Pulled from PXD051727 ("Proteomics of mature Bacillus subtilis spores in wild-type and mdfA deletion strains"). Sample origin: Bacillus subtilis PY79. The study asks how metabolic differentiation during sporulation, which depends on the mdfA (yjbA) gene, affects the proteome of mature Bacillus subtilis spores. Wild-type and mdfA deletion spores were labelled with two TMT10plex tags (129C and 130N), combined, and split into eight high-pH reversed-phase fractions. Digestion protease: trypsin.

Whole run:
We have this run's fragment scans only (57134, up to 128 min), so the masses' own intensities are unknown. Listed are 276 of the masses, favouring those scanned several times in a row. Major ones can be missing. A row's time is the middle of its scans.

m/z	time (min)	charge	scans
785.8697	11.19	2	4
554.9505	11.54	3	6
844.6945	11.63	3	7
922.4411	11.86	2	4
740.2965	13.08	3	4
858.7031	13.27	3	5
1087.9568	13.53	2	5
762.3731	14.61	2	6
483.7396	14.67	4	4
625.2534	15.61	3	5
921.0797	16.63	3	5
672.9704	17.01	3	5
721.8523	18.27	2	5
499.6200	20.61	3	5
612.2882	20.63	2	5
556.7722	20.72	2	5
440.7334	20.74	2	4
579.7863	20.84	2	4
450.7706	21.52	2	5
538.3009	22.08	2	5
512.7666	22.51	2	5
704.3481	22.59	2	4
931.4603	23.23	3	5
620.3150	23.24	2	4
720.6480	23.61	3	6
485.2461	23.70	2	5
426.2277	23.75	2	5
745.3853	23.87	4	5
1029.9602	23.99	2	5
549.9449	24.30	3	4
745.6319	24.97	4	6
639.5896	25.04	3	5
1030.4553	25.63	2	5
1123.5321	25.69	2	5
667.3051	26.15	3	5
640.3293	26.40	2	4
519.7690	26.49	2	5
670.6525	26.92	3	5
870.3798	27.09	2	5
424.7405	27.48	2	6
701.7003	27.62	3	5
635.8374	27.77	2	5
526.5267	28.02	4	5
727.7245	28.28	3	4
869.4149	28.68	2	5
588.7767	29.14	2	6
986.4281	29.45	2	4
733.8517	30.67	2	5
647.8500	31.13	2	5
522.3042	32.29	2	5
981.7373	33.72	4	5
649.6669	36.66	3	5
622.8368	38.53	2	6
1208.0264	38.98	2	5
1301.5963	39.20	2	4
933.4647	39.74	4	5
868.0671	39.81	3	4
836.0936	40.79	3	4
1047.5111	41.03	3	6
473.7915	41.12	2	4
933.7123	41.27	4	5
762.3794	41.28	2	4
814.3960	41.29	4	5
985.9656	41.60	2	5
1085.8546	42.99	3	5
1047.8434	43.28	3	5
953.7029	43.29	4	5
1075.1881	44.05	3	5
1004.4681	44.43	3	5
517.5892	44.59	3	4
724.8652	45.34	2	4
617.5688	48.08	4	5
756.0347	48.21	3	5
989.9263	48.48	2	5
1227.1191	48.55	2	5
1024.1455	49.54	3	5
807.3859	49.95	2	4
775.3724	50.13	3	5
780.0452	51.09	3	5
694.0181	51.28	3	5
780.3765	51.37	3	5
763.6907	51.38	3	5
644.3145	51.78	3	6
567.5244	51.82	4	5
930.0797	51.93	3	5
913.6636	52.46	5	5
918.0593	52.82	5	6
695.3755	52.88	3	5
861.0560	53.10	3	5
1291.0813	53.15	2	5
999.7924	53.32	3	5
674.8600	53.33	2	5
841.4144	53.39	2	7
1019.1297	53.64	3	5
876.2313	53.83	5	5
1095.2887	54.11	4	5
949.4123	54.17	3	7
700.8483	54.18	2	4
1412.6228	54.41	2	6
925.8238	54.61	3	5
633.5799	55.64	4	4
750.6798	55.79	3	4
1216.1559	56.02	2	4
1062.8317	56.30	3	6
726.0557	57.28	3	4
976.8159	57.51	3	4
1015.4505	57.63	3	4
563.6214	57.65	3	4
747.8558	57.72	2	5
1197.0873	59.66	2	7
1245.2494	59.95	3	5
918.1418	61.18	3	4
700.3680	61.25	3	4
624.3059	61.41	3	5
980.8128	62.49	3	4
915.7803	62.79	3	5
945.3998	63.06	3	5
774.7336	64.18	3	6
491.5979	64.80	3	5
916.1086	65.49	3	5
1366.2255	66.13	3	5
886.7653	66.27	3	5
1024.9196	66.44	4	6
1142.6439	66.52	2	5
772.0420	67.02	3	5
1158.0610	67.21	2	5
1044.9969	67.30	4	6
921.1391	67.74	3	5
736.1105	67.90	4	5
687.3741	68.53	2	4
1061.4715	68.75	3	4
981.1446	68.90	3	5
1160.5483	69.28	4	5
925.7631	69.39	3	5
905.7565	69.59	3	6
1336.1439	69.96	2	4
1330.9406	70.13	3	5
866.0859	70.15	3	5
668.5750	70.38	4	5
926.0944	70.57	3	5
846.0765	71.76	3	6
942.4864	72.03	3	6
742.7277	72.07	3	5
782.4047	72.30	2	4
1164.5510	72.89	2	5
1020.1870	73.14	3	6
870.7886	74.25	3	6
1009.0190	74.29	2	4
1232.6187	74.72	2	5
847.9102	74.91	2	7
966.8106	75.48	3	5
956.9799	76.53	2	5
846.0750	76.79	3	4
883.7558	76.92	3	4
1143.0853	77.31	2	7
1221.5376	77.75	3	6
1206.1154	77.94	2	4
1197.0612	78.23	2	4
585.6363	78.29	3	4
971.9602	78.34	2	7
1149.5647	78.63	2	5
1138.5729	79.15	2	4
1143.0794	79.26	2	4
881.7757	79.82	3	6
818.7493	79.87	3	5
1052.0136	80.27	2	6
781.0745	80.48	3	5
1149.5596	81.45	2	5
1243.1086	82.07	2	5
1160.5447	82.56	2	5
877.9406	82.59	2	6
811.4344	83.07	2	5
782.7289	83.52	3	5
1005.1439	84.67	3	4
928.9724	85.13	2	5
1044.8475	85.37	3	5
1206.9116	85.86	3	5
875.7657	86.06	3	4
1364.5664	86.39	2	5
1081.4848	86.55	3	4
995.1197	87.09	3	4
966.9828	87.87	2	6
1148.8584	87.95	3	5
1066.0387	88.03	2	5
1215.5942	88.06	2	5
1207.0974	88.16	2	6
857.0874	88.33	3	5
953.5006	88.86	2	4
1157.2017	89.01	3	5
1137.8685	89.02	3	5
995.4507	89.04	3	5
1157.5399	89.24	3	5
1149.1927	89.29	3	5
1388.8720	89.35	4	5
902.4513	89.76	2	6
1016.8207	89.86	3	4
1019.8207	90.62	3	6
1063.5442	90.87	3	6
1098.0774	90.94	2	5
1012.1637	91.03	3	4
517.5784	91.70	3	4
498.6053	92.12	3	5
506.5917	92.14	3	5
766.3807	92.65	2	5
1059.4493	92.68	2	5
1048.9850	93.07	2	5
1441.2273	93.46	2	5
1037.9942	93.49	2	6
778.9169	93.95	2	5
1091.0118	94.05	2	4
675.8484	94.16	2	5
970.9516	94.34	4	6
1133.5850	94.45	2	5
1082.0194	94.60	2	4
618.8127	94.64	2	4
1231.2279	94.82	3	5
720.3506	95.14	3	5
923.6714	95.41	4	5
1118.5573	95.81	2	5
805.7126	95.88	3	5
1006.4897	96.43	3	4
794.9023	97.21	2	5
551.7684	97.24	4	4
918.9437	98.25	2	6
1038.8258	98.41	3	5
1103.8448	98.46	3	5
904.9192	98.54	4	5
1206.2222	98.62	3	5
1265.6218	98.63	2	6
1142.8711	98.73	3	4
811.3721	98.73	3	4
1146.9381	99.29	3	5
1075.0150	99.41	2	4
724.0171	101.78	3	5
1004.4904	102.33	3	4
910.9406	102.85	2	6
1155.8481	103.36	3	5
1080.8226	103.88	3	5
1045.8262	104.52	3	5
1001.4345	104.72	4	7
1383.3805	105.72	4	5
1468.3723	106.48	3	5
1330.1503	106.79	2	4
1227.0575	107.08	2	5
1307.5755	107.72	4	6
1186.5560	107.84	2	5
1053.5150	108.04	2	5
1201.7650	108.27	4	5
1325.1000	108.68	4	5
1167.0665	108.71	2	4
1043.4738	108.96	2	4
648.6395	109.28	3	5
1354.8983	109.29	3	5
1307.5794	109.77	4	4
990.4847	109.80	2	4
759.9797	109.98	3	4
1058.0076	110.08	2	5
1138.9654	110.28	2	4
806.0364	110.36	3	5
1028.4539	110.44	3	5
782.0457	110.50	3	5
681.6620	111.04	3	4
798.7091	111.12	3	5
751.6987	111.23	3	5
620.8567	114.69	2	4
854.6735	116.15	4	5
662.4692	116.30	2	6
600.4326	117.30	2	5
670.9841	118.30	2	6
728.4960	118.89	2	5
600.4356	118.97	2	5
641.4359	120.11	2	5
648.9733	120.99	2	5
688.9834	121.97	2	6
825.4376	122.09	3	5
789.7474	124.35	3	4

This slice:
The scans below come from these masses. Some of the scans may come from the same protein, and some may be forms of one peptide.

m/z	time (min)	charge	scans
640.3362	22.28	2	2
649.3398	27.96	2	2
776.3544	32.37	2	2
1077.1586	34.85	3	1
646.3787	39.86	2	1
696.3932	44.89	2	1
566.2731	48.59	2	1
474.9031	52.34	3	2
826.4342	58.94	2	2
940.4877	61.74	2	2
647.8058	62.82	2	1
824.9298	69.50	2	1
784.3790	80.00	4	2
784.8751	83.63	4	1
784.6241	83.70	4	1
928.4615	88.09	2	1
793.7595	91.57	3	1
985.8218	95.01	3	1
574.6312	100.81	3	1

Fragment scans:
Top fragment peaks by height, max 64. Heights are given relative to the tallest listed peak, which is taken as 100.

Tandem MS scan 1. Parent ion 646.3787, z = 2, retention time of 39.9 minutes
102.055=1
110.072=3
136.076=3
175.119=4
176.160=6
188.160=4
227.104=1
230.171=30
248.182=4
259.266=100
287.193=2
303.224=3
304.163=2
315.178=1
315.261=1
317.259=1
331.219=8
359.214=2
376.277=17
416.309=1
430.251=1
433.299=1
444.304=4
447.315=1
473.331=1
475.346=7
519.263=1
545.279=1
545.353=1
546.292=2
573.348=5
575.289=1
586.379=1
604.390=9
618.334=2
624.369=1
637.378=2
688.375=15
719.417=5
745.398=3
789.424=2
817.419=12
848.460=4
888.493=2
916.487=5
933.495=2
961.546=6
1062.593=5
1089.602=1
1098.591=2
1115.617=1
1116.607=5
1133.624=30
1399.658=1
Fragment annotation: 102.055 [E immonium], 230.171 [intact tag], 303.224 [a1], 331.219 [b1], 376.277 [y1], 416.309 [a2], 444.304 [b2], 475.346 [y2], 545.353 [a3], 573.348 [b3], 586.379 [y3-18], 604.390 [y3], 637.378 [precursor-18^2], 688.375 [b4], 719.417 [y4], 789.424 [a5], 817.419 [b5], 848.460 [y5], 888.493 [a6], 916.487 [b6], 961.546 [y6]
Putative peptide: [+229.1629]-TLEDEVK[+229.1629] [firm]
Protein: Transcription factor FapR (fapR, O34835)

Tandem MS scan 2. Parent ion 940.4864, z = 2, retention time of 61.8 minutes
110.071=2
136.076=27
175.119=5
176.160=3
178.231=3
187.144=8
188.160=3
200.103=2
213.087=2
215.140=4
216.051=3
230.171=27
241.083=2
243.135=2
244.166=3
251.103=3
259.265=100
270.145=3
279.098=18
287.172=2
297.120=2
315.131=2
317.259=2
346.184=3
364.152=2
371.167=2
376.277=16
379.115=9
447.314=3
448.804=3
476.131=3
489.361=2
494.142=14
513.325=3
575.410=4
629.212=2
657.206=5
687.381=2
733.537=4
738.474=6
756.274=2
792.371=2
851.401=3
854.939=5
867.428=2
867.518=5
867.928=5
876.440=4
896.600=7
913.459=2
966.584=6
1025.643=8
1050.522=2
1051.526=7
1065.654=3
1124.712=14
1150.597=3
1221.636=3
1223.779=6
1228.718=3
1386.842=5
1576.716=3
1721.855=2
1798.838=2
Fragment annotation: no ion series assigned
Putative peptide: none found

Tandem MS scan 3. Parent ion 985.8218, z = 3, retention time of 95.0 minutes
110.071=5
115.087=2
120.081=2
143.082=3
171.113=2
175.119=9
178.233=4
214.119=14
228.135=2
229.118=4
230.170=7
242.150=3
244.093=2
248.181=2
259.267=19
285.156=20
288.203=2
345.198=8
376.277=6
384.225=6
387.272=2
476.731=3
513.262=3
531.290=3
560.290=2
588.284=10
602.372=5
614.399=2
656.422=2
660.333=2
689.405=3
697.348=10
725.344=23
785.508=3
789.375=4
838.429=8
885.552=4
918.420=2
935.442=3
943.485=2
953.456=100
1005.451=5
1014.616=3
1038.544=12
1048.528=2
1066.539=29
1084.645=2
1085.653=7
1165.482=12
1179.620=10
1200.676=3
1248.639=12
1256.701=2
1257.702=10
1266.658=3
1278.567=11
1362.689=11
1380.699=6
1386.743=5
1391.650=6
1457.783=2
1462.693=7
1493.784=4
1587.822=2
Fragment annotation: 110.071 [H immonium], 175.119 [y1], 228.135 [internal-NI], 229.118 [internal-LD], 230.170 [intact tag], 244.093 [internal-NE], 345.198 [b1], 531.290 [y4], 560.290 [a3], 588.284 [b3], 660.333 [y5], 697.348 [a4], 725.344 [b4], 789.375 [y6], 838.429 [b5], 918.420 [y7], 935.442 [b6-18], 953.456 [b6], 1005.451 [y8], 1038.544 [a7], 1048.528 [b7-18], 1066.539 [b7], 1165.482 [y9], 1179.620 [b8], 1248.639 [b9-18], 1266.658 [b9], 1278.567 [y10], 1362.689 [b10-18], 1380.699 [b10], 1391.650 [y11], 1462.693 [y12], 1493.784 [b11]
Putative peptide: [+229.1629]-N[+0.9840]NEHLDILSNIAIIC[+57.0215]SEEENIER [firm]
Protein: Mannitol-specific phosphotransferase enzyme IIA component (mtlF, C0H3V2)

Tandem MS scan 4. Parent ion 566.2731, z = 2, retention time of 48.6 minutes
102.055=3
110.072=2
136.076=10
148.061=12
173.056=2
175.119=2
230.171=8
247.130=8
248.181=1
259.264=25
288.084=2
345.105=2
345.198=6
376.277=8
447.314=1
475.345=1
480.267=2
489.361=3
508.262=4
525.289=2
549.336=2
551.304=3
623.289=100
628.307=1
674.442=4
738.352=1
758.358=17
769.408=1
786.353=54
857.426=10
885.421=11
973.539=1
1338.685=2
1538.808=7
Fragment annotation: 102.055 [E immonium], 136.076 [Y immonium], 148.061 [y1], 230.171 [intact tag], 247.130 [y2], 345.198 [b1], 480.267 [a2], 508.262 [b2], 623.289 [b3], 758.358 [a4], 786.353 [b4], 857.426 [a5], 885.421 [b5]
Putative peptide: [+229.1629]-DYDYVVE [firm]
Protein: Spore coat protein C (cotC, P07790)

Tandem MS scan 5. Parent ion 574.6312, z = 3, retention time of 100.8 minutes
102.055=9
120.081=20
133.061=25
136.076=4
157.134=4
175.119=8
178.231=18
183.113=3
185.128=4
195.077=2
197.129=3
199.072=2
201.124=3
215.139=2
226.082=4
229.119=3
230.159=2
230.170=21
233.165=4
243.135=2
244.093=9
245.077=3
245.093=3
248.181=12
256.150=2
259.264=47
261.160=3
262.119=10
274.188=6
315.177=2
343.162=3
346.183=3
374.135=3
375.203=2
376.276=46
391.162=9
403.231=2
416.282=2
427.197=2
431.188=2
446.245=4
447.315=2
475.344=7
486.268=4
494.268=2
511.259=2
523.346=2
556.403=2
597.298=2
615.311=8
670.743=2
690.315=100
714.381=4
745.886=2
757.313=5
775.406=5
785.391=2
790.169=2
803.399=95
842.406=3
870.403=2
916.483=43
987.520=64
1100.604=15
Fragment annotation: 102.055 [E immonium], 120.081 [F immonium], 133.061 [y1], 157.134 [internal-IA-28], 185.128 [internal-IA], 201.124 [internal-DL-28], 226.082 [internal-NE-18], 229.119 [internal-DL], 230.170 [intact tag], 233.165 [internal-IF-28], 244.093 [internal-NE], 245.077 [internal-ED], 261.160 [internal-IF], 262.119 [internal-FN], 343.162 [y3-18], 375.203 [internal-IFN], 391.162 [internal-FNE], 446.245 [b2], 690.315 [b4], 775.406 [a5], 785.391 [b5-18], 803.399 [b5], 916.483 [b6], 987.520 [b7], 1100.604 [b8]
Putative peptide: [+229.1629]-SEEDLIAIFNEVN [firm]
Protein: Mannitol-specific phosphotransferase enzyme IIA component (mtlF, C0H3V2)

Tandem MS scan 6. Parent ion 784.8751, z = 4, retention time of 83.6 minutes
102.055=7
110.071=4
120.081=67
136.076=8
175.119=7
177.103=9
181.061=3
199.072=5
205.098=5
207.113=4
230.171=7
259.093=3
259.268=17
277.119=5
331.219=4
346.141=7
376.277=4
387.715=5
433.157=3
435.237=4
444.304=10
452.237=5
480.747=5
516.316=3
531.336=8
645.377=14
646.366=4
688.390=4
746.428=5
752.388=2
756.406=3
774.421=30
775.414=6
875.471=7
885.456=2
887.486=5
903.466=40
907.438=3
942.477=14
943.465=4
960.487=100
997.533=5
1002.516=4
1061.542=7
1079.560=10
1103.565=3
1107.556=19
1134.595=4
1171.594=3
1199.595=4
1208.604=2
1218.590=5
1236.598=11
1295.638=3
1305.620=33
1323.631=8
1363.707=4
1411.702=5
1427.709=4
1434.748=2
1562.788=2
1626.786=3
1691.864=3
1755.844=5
Fragment annotation: 102.055 [E immonium], 110.071 [H immonium], 120.081 [F immonium], 136.076 [Y immonium], 175.119 [y1], 230.171 [intact tag], 516.316 [y4], 688.390 [b4-64], 752.388 [b4], 887.486 [y7], 997.533 [b7-64], 1002.516 [y8], 1061.542 [b7], 1103.565 [y9], 1134.595 [b8-64], 1218.590 [y10], 1562.788 [b12-64], 1626.786 [b12]
Putative peptide: [+229.1629]-M[+15.9949]LFDTHAHLN[+0.9840]AEQYDTDLEEVIER selected as M+1 [good]; [+229.1629]-M[+15.9949]LFDTHAHLNAEQ[+0.9840]YDTDLEEVIER selected as M+1 [speculative]
Protein: Uncharacterized metal-dependent hydrolase YabD (yabD, P37545)

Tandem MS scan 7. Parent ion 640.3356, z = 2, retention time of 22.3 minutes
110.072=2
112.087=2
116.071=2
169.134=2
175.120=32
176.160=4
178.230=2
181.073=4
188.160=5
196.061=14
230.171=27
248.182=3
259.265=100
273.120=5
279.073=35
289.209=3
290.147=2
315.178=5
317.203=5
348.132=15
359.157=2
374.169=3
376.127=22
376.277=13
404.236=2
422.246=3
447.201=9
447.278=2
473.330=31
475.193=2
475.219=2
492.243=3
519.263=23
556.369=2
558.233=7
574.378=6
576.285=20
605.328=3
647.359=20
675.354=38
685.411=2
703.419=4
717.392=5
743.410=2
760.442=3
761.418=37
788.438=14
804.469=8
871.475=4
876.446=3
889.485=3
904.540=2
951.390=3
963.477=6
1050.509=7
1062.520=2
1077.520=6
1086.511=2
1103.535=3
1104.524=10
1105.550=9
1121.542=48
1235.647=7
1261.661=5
Fragment annotation: 112.087 [R-17 immonium], 175.120 [y1], 230.171 [intact tag], 273.120 [y2-17], 289.209 [a1], 290.147 [y2], 317.203 [b1], 359.157 [internal-SDGV], 374.169 [y3-17], 404.236 [b2], 475.219 [y4-17], 492.243 [y4], 519.263 [b3], 576.285 [b4], 605.328 [y5], 647.359 [a5], 675.354 [b5], 743.410 [y7-18], 760.442 [a6], 761.418 [y7], 788.438 [b6], 871.475 [b7-18], 876.446 [y8], 889.485 [b7], 963.477 [y9]
Putative peptide: [+229.1629]-SSDGVITTDR [firm]
Protein: Putative lipoprotein YerB (yerB, O34968)

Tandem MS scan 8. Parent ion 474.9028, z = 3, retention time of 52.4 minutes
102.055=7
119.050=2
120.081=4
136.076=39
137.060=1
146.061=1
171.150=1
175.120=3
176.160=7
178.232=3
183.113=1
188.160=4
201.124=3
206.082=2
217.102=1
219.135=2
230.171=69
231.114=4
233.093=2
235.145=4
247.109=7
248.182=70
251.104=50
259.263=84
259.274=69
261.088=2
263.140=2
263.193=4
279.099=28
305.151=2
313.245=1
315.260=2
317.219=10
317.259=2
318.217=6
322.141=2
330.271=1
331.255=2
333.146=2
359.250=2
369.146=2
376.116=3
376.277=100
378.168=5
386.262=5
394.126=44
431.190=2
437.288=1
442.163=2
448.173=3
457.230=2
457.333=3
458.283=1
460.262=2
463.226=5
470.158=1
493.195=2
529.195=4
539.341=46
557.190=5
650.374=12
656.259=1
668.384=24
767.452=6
Fragment annotation: 102.055 [E immonium], 136.076 [Y immonium], 230.171 [intact tag], 235.145 [internal-YV-28], 251.104 [a2], 261.088 [b2-18], 263.140 [internal-YV], 279.099 [b2], 359.250 [y1-17], 376.116 [b3-18], 376.277 [y1], 378.168 [internal-DYV], 394.126 [b3], 442.163 [internal-YDY], 529.195 [a4], 539.341 [y2], 557.190 [b4], 650.374 [y3-18], 656.259 [b5], 668.384 [y3], 767.452 [y4]
Putative peptide: DYDYVVEYK[+229.1629] [firm]
Protein: Spore coat protein C (cotC, P07790)

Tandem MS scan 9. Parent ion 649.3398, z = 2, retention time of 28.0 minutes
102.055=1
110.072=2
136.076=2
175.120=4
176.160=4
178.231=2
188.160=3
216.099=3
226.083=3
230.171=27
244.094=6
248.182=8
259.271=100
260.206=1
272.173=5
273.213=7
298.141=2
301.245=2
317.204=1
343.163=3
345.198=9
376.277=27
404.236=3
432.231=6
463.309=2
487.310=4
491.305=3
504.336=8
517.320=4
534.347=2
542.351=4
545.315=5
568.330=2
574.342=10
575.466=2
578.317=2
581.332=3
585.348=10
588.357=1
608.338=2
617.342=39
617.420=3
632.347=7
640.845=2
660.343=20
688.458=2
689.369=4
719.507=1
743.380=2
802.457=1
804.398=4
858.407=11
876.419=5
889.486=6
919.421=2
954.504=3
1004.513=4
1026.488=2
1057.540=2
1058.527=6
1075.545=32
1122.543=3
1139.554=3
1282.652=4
Fragment annotation: 230.171 [intact tag], 317.204 [a1], 345.198 [b1], 376.277 [y1], 404.236 [a2], 432.231 [b2], 491.305 [y2], 517.320 [a3], 545.315 [b3], 574.342 [y3-64], 617.342 [precursor-64^2], 632.347 [a4], 660.343 [b4], 689.369 [y4-64], 743.380 [b5-64], 802.457 [y5-64], 858.407 [b6-64], 889.486 [y6-64]
Putative peptide: [+229.1629]-DSLDM[+15.9949]DK[+229.1629] [good]
Protein: Methylenetetrahydrofolate--tRNA-(uracil-5-)-methyltransferase TrmFO (trmFO, P39815)

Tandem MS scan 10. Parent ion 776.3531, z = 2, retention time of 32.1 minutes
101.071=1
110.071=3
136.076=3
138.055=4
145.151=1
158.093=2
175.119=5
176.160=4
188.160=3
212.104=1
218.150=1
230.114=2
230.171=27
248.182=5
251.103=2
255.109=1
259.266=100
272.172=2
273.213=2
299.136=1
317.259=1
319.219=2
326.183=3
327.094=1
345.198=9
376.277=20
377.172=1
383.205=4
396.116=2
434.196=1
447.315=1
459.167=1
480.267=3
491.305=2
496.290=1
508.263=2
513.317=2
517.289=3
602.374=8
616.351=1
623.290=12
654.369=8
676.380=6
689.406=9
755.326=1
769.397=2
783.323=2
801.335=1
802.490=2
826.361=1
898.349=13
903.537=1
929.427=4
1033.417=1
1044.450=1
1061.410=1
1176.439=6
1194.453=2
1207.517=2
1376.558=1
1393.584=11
Fragment annotation: 136.076 [Y immonium], 230.171 [intact tag], 345.198 [b1], 376.277 [y1], 480.267 [a2], 491.305 [y2], 508.263 [b2], 623.290 [b3], 654.369 [y3], 755.326 [a4], 769.397 [y4], 783.323 [b4], 898.349 [b5], 929.427 [y5], 1033.417 [a6], 1044.450 [y6], 1061.410 [b6], 1176.439 [b7], 1207.517 [y7]
Putative peptide: [+229.1629]-DYDC[+57.0215]DYDK[+229.1629] [firm]
Protein: Spore coat protein C (cotC, P07790)

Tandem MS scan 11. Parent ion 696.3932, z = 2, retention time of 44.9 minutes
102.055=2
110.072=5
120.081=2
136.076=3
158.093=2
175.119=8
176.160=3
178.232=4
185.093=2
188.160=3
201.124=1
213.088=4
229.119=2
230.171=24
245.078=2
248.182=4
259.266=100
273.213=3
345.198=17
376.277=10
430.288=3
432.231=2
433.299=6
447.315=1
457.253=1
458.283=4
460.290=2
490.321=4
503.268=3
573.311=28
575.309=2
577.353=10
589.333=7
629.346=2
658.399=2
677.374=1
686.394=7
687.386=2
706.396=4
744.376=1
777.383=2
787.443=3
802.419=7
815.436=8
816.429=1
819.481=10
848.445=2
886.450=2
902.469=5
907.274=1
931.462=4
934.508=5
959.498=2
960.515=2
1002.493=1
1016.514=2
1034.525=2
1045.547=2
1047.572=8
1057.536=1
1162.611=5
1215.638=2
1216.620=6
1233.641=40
Fragment annotation: 102.055 [E immonium], 230.171 [intact tag], 345.198 [b1], 376.277 [y1], 430.288 [a2], 433.299 [y2], 458.283 [b2], 490.321 [y3], 573.311 [b3], 577.353 [y4], 658.399 [a4], 686.394 [b4], 687.386 [precursor-18^2], 706.396 [y5], 787.443 [a5], 815.436 [b5], 819.481 [y6], 902.469 [b6], 934.508 [y7], 959.498 [b7], 1016.514 [b8]
Putative peptide: [+229.1629]-DIDLESGGK[+229.1629] [firm]
Protein: Putative lipoprotein YerB (yerB, O34968)
Likely also present: [+229.1629]-DSAAIDEITAR (2+, m/z 695.87): 175.119 [y1], 432.231 [b2], 460.290 [y4], 503.268 [b3], 589.333 [y5], 802.419 [b6], 931.462 [b7]

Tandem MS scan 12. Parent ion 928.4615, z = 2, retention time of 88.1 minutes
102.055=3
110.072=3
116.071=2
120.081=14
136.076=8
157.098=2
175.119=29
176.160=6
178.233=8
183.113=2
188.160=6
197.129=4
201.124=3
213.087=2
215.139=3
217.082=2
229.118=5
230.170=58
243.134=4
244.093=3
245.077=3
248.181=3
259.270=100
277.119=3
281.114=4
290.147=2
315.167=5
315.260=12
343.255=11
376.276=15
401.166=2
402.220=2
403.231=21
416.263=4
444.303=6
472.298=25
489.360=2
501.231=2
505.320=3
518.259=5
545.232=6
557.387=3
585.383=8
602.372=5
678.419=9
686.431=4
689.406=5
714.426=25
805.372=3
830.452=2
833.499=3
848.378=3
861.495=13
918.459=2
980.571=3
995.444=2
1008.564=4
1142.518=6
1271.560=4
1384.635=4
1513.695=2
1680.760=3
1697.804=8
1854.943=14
Fragment annotation: 102.055 [E immonium], 120.081 [F immonium], 175.119 [y1], 230.170 [intact tag], 290.147 [y2], 315.260 [a1], 343.255 [b1], 403.231 [y3], 444.303 [a2], 472.298 [b2], 501.231 [y4-17], 518.259 [y4], 557.387 [a3], 585.383 [b3], 686.431 [a4], 714.426 [b4], 833.499 [a5], 848.378 [y7], 861.495 [b5], 980.571 [a6], 995.444 [y8], 1008.564 [b6], 1142.518 [y9], 1271.560 [y10], 1384.635 [y11], 1513.695 [y12]
Putative peptide: [+229.1629]-IEIEFFSNEDLDR [good]
Protein: Stage 0 sporulation protein J (spo0J, P26497)

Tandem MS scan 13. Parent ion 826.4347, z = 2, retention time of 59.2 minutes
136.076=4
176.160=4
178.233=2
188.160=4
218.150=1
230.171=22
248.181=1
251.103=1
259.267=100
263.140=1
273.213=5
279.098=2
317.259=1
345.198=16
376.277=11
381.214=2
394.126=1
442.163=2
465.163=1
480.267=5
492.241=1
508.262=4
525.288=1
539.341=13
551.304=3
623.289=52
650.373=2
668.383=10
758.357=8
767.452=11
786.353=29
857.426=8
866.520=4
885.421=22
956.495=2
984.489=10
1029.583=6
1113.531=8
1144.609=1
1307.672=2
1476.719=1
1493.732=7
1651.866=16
Against scan 8, this peptide measures about 229.17 Da heavier. The peaks in common include that scan's y1, y2, y3 and y4. Shifted by that mass: scan 8's b2 to 508.262, b3 to 623.289, b4 to 786.353, b5 to 885.421.
Fragment annotation: 136.076 [Y immonium], 230.171 [intact tag], 251.103 [internal-YD-28], 263.140 [internal-YV], 279.098 [internal-YD], 345.198 [b1], 376.277 [y1], 442.163 [internal-YDY], 480.267 [a2], 508.262 [b2], 539.341 [y2], 623.289 [b3], 650.373 [y3-18], 668.383 [y3], 758.357 [a4], 767.452 [y4], 786.353 [b4], 857.426 [a5], 866.520 [y5], 885.421 [b5], 956.495 [a6], 984.489 [b6], 1029.583 [y6], 1113.531 [b7], 1144.609 [y7], 1307.672 [y8], 1651.866 [precursor]
Putative peptide: [+229.1629]-DYDYVVEYK[+229.1629] [firm]
Protein: Spore coat protein C (cotC, P07790)

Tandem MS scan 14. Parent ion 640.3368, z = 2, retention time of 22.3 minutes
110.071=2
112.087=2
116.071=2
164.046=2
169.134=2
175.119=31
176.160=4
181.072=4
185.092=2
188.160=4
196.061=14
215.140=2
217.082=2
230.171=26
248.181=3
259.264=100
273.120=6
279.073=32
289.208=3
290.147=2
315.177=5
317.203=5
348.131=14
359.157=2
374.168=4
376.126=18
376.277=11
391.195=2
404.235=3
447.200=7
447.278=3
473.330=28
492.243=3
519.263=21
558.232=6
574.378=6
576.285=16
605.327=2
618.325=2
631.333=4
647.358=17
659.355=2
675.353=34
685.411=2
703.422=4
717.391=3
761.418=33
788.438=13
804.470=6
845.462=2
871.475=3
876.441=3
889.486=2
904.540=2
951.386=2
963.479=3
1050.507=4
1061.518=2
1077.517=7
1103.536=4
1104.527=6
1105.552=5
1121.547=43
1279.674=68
The same precursor as scan 7 and at about the same time. Shared peaks include scan 7's b7, y1, y2, y4, y5, y7, y8 and y9.
Fragment annotation: 112.087 [R-17 immonium], 175.119 [y1], 230.171 [intact tag], 273.120 [y2-17], 289.208 [a1], 290.147 [y2], 317.203 [b1], 359.157 [internal-SDGV], 374.168 [y3-17], 391.195 [y3], 404.235 [b2], 492.243 [y4], 519.263 [b3], 576.285 [b4], 605.327 [y5], 631.333 [precursor-18^2], 647.358 [a5], 675.353 [b5], 761.418 [y7], 788.438 [b6], 871.475 [b7-18], 876.441 [y8], 889.486 [b7], 963.479 [y9], 1105.552 [b9], 1279.674 [precursor]
Putative peptide: [+229.1629]-SSDGVITTDR [firm]
Protein: Putative lipoprotein YerB (yerB, O34968)

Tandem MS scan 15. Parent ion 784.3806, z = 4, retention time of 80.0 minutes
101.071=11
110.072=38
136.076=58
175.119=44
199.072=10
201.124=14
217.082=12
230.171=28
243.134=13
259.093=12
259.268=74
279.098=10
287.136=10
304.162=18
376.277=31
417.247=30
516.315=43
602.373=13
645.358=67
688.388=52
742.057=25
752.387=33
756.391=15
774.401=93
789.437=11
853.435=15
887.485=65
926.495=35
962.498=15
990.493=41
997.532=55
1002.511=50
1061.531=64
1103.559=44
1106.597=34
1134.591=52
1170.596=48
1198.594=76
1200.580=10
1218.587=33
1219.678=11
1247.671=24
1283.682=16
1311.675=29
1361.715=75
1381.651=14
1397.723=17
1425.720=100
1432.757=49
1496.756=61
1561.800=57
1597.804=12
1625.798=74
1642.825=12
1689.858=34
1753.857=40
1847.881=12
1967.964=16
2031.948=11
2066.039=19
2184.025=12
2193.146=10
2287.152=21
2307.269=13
Fragment annotation: 101.071 [Q immonium], 110.072 [H immonium], 136.076 [Y immonium], 175.119 [y1], 199.072 [internal-DT-18], 217.082 [internal-DT], 230.171 [intact tag], 243.134 [internal-LE], 259.093 [internal-EE], 279.098 [internal-YD], 287.136 [y2-17], 304.162 [y2], 417.247 [y3], 516.315 [y4], 645.358 [y5], 688.388 [b4-64], 752.387 [b4], 756.391 [y6-18], 774.401 [y6], 789.437 [b5-64], 853.435 [b5], 887.485 [y7], 926.495 [b6-64], 962.498 [a6], 990.493 [b6], 997.532 [b7-64], 1002.511 [y8], 1061.531 [b7], 1103.559 [y9], 1134.591 [b8-64], 1170.596 [a8], 1198.594 [b8], 1200.580 [y10-18], 1218.587 [y10], 1247.671 [b9-64], 1283.682 [a9], 1311.675 [b9], 1361.715 [b10-64], 1381.651 [y11], 1397.723 [a10], 1425.720 [b10], 1432.757 [b11-64], 1496.756 [b11], 1561.800 [b12-64], 1597.804 [a12], 1625.798 [b12], 1689.858 [b13-64], 1753.857 [b13], 2031.948 [b15], 2184.025 [b17-64]
Putative peptide: [+229.1629]-M[+15.9949]LFDTHAHLNAEQYDTDLEEVIER [firm]
Protein: Uncharacterized metal-dependent hydrolase YabD (yabD, P37545)

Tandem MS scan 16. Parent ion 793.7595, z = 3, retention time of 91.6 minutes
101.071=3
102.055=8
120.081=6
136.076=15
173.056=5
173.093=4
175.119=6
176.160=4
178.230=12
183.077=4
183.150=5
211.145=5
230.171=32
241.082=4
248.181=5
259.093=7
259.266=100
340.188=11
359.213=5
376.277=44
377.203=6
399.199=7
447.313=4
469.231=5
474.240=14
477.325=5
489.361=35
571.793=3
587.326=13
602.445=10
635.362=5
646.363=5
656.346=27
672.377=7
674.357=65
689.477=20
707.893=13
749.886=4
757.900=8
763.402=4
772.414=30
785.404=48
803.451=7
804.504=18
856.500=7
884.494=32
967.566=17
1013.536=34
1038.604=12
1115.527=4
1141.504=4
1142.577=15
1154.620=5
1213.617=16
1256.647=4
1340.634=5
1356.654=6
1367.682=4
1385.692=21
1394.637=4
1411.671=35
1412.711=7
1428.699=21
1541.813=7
Fragment annotation: 101.071 [Q immonium], 102.055 [E immonium], 136.076 [Y immonium], 183.150 [internal-PL-28], 211.145 [internal-PL], 230.171 [intact tag], 241.082 [internal-EE-18], 259.093 [internal-EE], 340.188 [internal-PLE], 359.213 [b1], 376.277 [y1], 469.231 [internal-PLEE], 474.240 [b2], 489.361 [y2], 587.326 [b3], 602.445 [y3], 646.363 [a4], 656.346 [b4-18], 674.357 [b4], 689.477 [y4], 804.504 [y5], 856.500 [a6], 884.494 [b6], 967.566 [y6], 1013.536 [b7], 1038.604 [y7], 1142.577 [b8], 1213.617 [b9], 1412.711 [b11]
Putative peptide: [+229.1629]-EDLSPLEEAQAYDSLLK[+229.1629] [firm]
Protein: Stage 0 sporulation protein J (spo0J, P26497)

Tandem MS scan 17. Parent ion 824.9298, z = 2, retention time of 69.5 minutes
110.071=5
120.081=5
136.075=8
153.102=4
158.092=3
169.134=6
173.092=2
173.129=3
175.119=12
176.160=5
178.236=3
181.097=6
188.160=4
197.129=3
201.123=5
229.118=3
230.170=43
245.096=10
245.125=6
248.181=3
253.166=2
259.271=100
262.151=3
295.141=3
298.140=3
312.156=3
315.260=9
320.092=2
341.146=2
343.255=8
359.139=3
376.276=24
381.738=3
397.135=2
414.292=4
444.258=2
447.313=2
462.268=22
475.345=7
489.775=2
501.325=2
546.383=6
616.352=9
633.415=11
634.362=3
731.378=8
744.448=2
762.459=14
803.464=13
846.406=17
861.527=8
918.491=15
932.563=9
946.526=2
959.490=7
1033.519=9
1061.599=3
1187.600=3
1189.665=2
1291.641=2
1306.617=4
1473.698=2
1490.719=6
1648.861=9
Fragment annotation: 158.092 [y1-17], 175.119 [y1], 230.170 [intact tag], 245.125 [y2-17], 262.151 [y2], 315.260 [a1], 343.255 [b1], 414.292 [b2], 444.258 [y4-18], 462.268 [y4], 501.325 [b3], 616.352 [b4], 731.378 [b5], 803.464 [y7], 846.406 [b6], 918.491 [y8], 959.490 [b7], 1033.519 [y9], 1187.600 [b9], 1306.617 [y12], 1648.861 [precursor]
Putative peptide: [+229.1629]-IASDN[+0.9840]DILDSISR [firm]
Protein: Uncharacterized ABC transporter ATP-binding protein YybJ (yybJ, P37494)

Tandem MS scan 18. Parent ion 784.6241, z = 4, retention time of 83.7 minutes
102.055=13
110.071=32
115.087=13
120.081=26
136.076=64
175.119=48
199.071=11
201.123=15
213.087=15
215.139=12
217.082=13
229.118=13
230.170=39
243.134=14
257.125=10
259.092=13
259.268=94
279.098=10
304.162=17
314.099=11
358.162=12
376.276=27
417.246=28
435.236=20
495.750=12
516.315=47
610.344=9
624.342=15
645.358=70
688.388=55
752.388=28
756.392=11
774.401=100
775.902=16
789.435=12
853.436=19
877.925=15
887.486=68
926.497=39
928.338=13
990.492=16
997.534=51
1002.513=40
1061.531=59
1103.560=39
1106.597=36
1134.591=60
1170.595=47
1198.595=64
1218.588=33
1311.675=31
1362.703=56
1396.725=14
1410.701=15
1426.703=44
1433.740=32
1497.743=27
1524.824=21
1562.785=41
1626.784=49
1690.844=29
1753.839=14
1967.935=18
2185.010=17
Against scan 15, this peptide measures about 0.97 Da heavier. Shared peaks include scan 15's y3, y4, y5, y6, y7, y8, y9 and y10. Moved by the same mass: scan 15's b10 to 1426.703, b11 to 1497.743, b12 to 1626.784.
Fragment annotation: 102.055 [E immonium], 110.071 [H immonium], 120.081 [F immonium], 136.076 [Y immonium], 175.119 [y1], 199.071 [internal-DT-18], 201.123 [internal-LN[+0.9840]-28], 215.139 [internal-LE-28], 217.082 [internal-DT], 229.118 [internal-LN[+0.9840]], 230.170 [intact tag], 243.134 [internal-LE], 259.092 [internal-EE], 279.098 [internal-YD], 304.162 [y2], 358.162 [internal-DLE], 417.246 [y3], 495.750 [b6^2], 516.315 [y4], 645.358 [y5], 688.388 [b4-64], 752.388 [b4], 756.392 [y6-18], 774.401 [y6], 789.435 [b5-64], 853.436 [b5], 877.925 [b13^2], 887.486 [y7], 926.497 [b6-64], 990.492 [b6], 997.534 [b7-64], 1002.513 [y8], 1061.531 [b7], 1103.560 [y9], 1134.591 [b8-64], 1170.595 [a8], 1198.595 [b8], 1218.588 [y10], 1311.675 [b9], 1362.703 [b10-64], 1426.703 [b10], 1433.740 [b11-64], 1497.743 [b11], 1562.785 [b12-64], 1626.784 [b12], 1690.844 [b13-64], 2185.010 [b17-64]
Putative peptide: [+229.1629]-M[+15.9949]LFDTHAHLN[+0.9840]AEQYDTDLEEVIER [good]; [+229.1629]-M[+15.9949]LFDTHAHLNAEQ[+0.9840]YDTDLEEVIER [speculative]
Protein: Uncharacterized metal-dependent hydrolase YabD (yabD, P37545)

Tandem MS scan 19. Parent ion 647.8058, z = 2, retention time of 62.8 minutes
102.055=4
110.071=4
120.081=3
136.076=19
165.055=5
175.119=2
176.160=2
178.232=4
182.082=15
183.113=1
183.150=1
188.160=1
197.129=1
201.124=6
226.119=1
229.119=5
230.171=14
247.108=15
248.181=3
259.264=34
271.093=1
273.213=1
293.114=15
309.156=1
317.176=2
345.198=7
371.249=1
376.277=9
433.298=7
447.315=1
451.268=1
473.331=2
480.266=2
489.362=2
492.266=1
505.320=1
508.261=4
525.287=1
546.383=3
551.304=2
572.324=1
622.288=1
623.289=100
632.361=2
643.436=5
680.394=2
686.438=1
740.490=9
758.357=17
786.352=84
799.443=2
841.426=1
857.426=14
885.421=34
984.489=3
Relative to scan 4, this peptide measures about 163.07 Da heavier. The peaks in common include scan 4's b1, b2, b3, b4 and b5.
Fragment annotation: 102.055 [E immonium], 136.076 [Y immonium], 182.082 [y1], 201.124 [internal-VE-28], 229.119 [internal-VE], 230.171 [intact tag], 293.114 [y2-18], 345.198 [b1], 480.266 [a2], 508.261 [b2], 623.289 [b3], 758.357 [a4], 786.352 [b4], 857.426 [a5], 885.421 [b5], 984.489 [b6]
Putative peptide: [+229.1629]-DYDYVVEY [firm]
Protein: Spore coat protein C (cotC, P07790)

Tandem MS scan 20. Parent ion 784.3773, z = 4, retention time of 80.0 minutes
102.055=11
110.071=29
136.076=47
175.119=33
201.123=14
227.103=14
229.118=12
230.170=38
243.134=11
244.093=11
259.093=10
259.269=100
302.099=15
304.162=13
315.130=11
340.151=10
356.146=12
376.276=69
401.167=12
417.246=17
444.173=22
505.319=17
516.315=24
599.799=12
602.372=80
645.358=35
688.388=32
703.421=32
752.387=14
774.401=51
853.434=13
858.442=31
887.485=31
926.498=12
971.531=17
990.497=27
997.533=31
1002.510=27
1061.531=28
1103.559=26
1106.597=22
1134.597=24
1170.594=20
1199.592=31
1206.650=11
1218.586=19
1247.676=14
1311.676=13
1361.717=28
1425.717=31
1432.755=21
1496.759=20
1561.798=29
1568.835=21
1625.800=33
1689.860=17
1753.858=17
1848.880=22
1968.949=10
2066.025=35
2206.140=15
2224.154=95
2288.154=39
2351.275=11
The same precursor as scan 15 and at about the same time. The peaks in common include scan 15's y3, y4, y5, y6, y7, y8, y9 and y10.
Fragment annotation: 102.055 [E immonium], 110.071 [H immonium], 136.076 [Y immonium], 175.119 [y1], 230.170 [intact tag], 304.162 [y2], 315.130 [internal-NAE], 417.246 [y3], 516.315 [y4], 599.799 [b8^2], 645.358 [y5], 688.388 [b4-64], 752.387 [b4], 774.401 [y6], 853.434 [b5], 887.485 [y7], 926.498 [b6-64], 990.497 [b6], 997.533 [b7-64], 1002.510 [y8], 1061.531 [b7], 1103.559 [y9], 1134.597 [b8-64], 1218.586 [y10], 1247.676 [b9-64], 1311.676 [b9], 1361.717 [b10-64], 1425.717 [b10], 1432.755 [b11-64], 1496.759 [b11], 1561.798 [b12-64], 1625.800 [b12], 1689.860 [b13-64], 1753.858 [b13]
Putative peptide: [+229.1629]-M[+15.9949]LFDTHAHLNAEQYDTDLEEVIER [firm]
Protein: Uncharacterized metal-dependent hydrolase YabD (yabD, P37545)

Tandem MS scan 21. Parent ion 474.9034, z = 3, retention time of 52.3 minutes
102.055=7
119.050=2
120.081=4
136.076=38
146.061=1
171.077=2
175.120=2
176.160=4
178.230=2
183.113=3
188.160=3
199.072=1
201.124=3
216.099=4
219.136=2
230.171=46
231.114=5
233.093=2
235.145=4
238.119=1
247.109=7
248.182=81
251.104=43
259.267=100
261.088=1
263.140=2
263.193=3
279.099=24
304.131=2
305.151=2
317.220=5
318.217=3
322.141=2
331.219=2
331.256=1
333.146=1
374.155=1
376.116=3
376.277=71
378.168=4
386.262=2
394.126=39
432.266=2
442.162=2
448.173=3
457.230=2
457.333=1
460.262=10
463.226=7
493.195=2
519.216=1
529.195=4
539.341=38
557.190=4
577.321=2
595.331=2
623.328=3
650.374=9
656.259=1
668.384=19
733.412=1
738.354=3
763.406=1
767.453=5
Same precursor as scan 8 and at about the same time. Recurring here: scan 8's b2, b3, b4, b5, y1, y2, y3 and y4.
Fragment annotation: 102.055 [E immonium], 136.076 [Y immonium], 230.171 [intact tag], 235.145 [internal-YV-28], 251.104 [a2], 261.088 [b2-18], 263.140 [internal-YV], 279.099 [b2], 376.116 [b3-18], 376.277 [y1], 378.168 [internal-DYV], 394.126 [b3], 442.162 [internal-YDY], 529.195 [a4], 539.341 [y2], 557.190 [b4], 650.374 [y3-18], 656.259 [b5], 668.384 [y3], 767.453 [y4]
Putative peptide: DYDYVVEYK[+229.1629] [firm]
Protein: Spore coat protein C (cotC, P07790)

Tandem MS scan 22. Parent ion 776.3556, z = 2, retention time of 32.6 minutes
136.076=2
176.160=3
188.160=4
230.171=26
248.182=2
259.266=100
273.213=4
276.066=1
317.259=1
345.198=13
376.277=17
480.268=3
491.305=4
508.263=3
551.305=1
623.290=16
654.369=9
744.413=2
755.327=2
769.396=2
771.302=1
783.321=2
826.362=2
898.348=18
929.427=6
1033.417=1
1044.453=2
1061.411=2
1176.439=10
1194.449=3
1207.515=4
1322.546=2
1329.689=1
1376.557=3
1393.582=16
The same precursor as scan 10. The peaks in common include scan 10's b7, y1, y2, y3, y4, y5, y6 and y7.
Fragment annotation: 136.076 [Y immonium], 230.171 [intact tag], 345.198 [b1], 376.277 [y1], 480.268 [a2], 491.305 [y2], 508.263 [b2], 623.290 [b3], 654.369 [y3], 755.327 [a4], 769.396 [y4], 783.321 [b4], 898.348 [b5], 929.427 [y5], 1033.417 [a6], 1044.453 [y6], 1061.411 [b6], 1176.439 [b7], 1207.515 [y7]
Putative peptide: [+229.1629]-DYDC[+57.0215]DYDK[+229.1629] [firm]
Protein: Spore coat protein C (cotC, P07790)

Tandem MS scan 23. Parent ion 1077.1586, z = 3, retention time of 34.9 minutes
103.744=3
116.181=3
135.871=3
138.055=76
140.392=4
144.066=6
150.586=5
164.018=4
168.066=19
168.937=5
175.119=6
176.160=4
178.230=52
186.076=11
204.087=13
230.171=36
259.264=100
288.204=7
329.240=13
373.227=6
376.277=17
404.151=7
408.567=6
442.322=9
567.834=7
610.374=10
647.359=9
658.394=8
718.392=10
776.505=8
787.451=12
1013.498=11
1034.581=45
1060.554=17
Fragment annotation: no ion series assigned
Putative peptide: not identified

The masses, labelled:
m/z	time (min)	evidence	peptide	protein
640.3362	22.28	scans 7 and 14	[+229.1629]-SSDGVITTDR	yerB
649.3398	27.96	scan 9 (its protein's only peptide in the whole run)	[+229.1629]-DSLDM[+15.9949]DK[+229.1629]	trmFO (rests on one peptide)
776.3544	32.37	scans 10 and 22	[+229.1629]-DYDC[+57.0215]DYDK[+229.1629]	cotC
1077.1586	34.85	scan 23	unlabelled	-
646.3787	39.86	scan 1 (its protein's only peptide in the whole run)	[+229.1629]-TLEDEVK[+229.1629]	fapR (rests on one peptide)
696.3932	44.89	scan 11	[+229.1629]-DIDLESGGK[+229.1629]	yerB
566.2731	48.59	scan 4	[+229.1629]-DYDYVVE	cotC
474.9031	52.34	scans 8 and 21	DYDYVVEYK[+229.1629]	cotC
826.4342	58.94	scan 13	[+229.1629]-DYDYVVEYK[+229.1629]	cotC
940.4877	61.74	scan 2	unlabelled	-
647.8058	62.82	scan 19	[+229.1629]-DYDYVVEY	cotC
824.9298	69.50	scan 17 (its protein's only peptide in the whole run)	[+229.1629]-IASDN[+0.9840]DILDSISR	yybJ (rests on one peptide)
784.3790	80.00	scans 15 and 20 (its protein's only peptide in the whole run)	[+229.1629]-M[+15.9949]LFDTHAHLNAEQYDTDLEEVIER	yabD (rests on one peptide)
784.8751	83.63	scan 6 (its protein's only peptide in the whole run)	[+229.1629]-M[+15.9949]LFDTHAHLN[+0.9840]AEQYDTDLEEVIER selected as M+1	yabD (rests on one peptide)
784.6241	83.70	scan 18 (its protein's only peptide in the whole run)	[+229.1629]-M[+15.9949]LFDTHAHLN[+0.9840]AEQYDTDLEEVIER (site uncertain)	yabD (rests on one peptide)
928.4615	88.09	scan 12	[+229.1629]-IEIEFFSNEDLDR	spo0J
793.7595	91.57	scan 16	[+229.1629]-EDLSPLEEAQAYDSLLK[+229.1629]	spo0J
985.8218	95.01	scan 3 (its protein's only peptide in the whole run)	[+229.1629]-N[+0.9840]NEHLDILSNIAIIC[+57.0215]SEEENIER	mtlF (rests on one peptide)
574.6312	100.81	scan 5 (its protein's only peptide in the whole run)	[+229.1629]-SEEDLIAIFNEVN	mtlF (rests on one peptide)

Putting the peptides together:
- Scans 3 and 5: 2 peptides of Mannitol-specific phosphotransferase enzyme IIA component (mtlF, C0H3V2). These scans cover residues 103-125 and 131-143 of its 143 residues.
- Scans 4, 8, 10, 13, 19, 21 and 22: 4 peptides of Spore coat protein C (cotC, P07790). These scans cover residues 29-36 and 52-60 of its 66 residues.
- Scans 7, 11 and 14: 2 peptides of Putative lipoprotein YerB (yerB, O34968). These scans cover residues 230-239 and 267-275 of its 331 residues.
- Scans 12 and 16: 2 peptides of Stage 0 sporulation protein J (spo0J, P26497). These scans cover residues 116-132 and 260-272 of its 282 residues.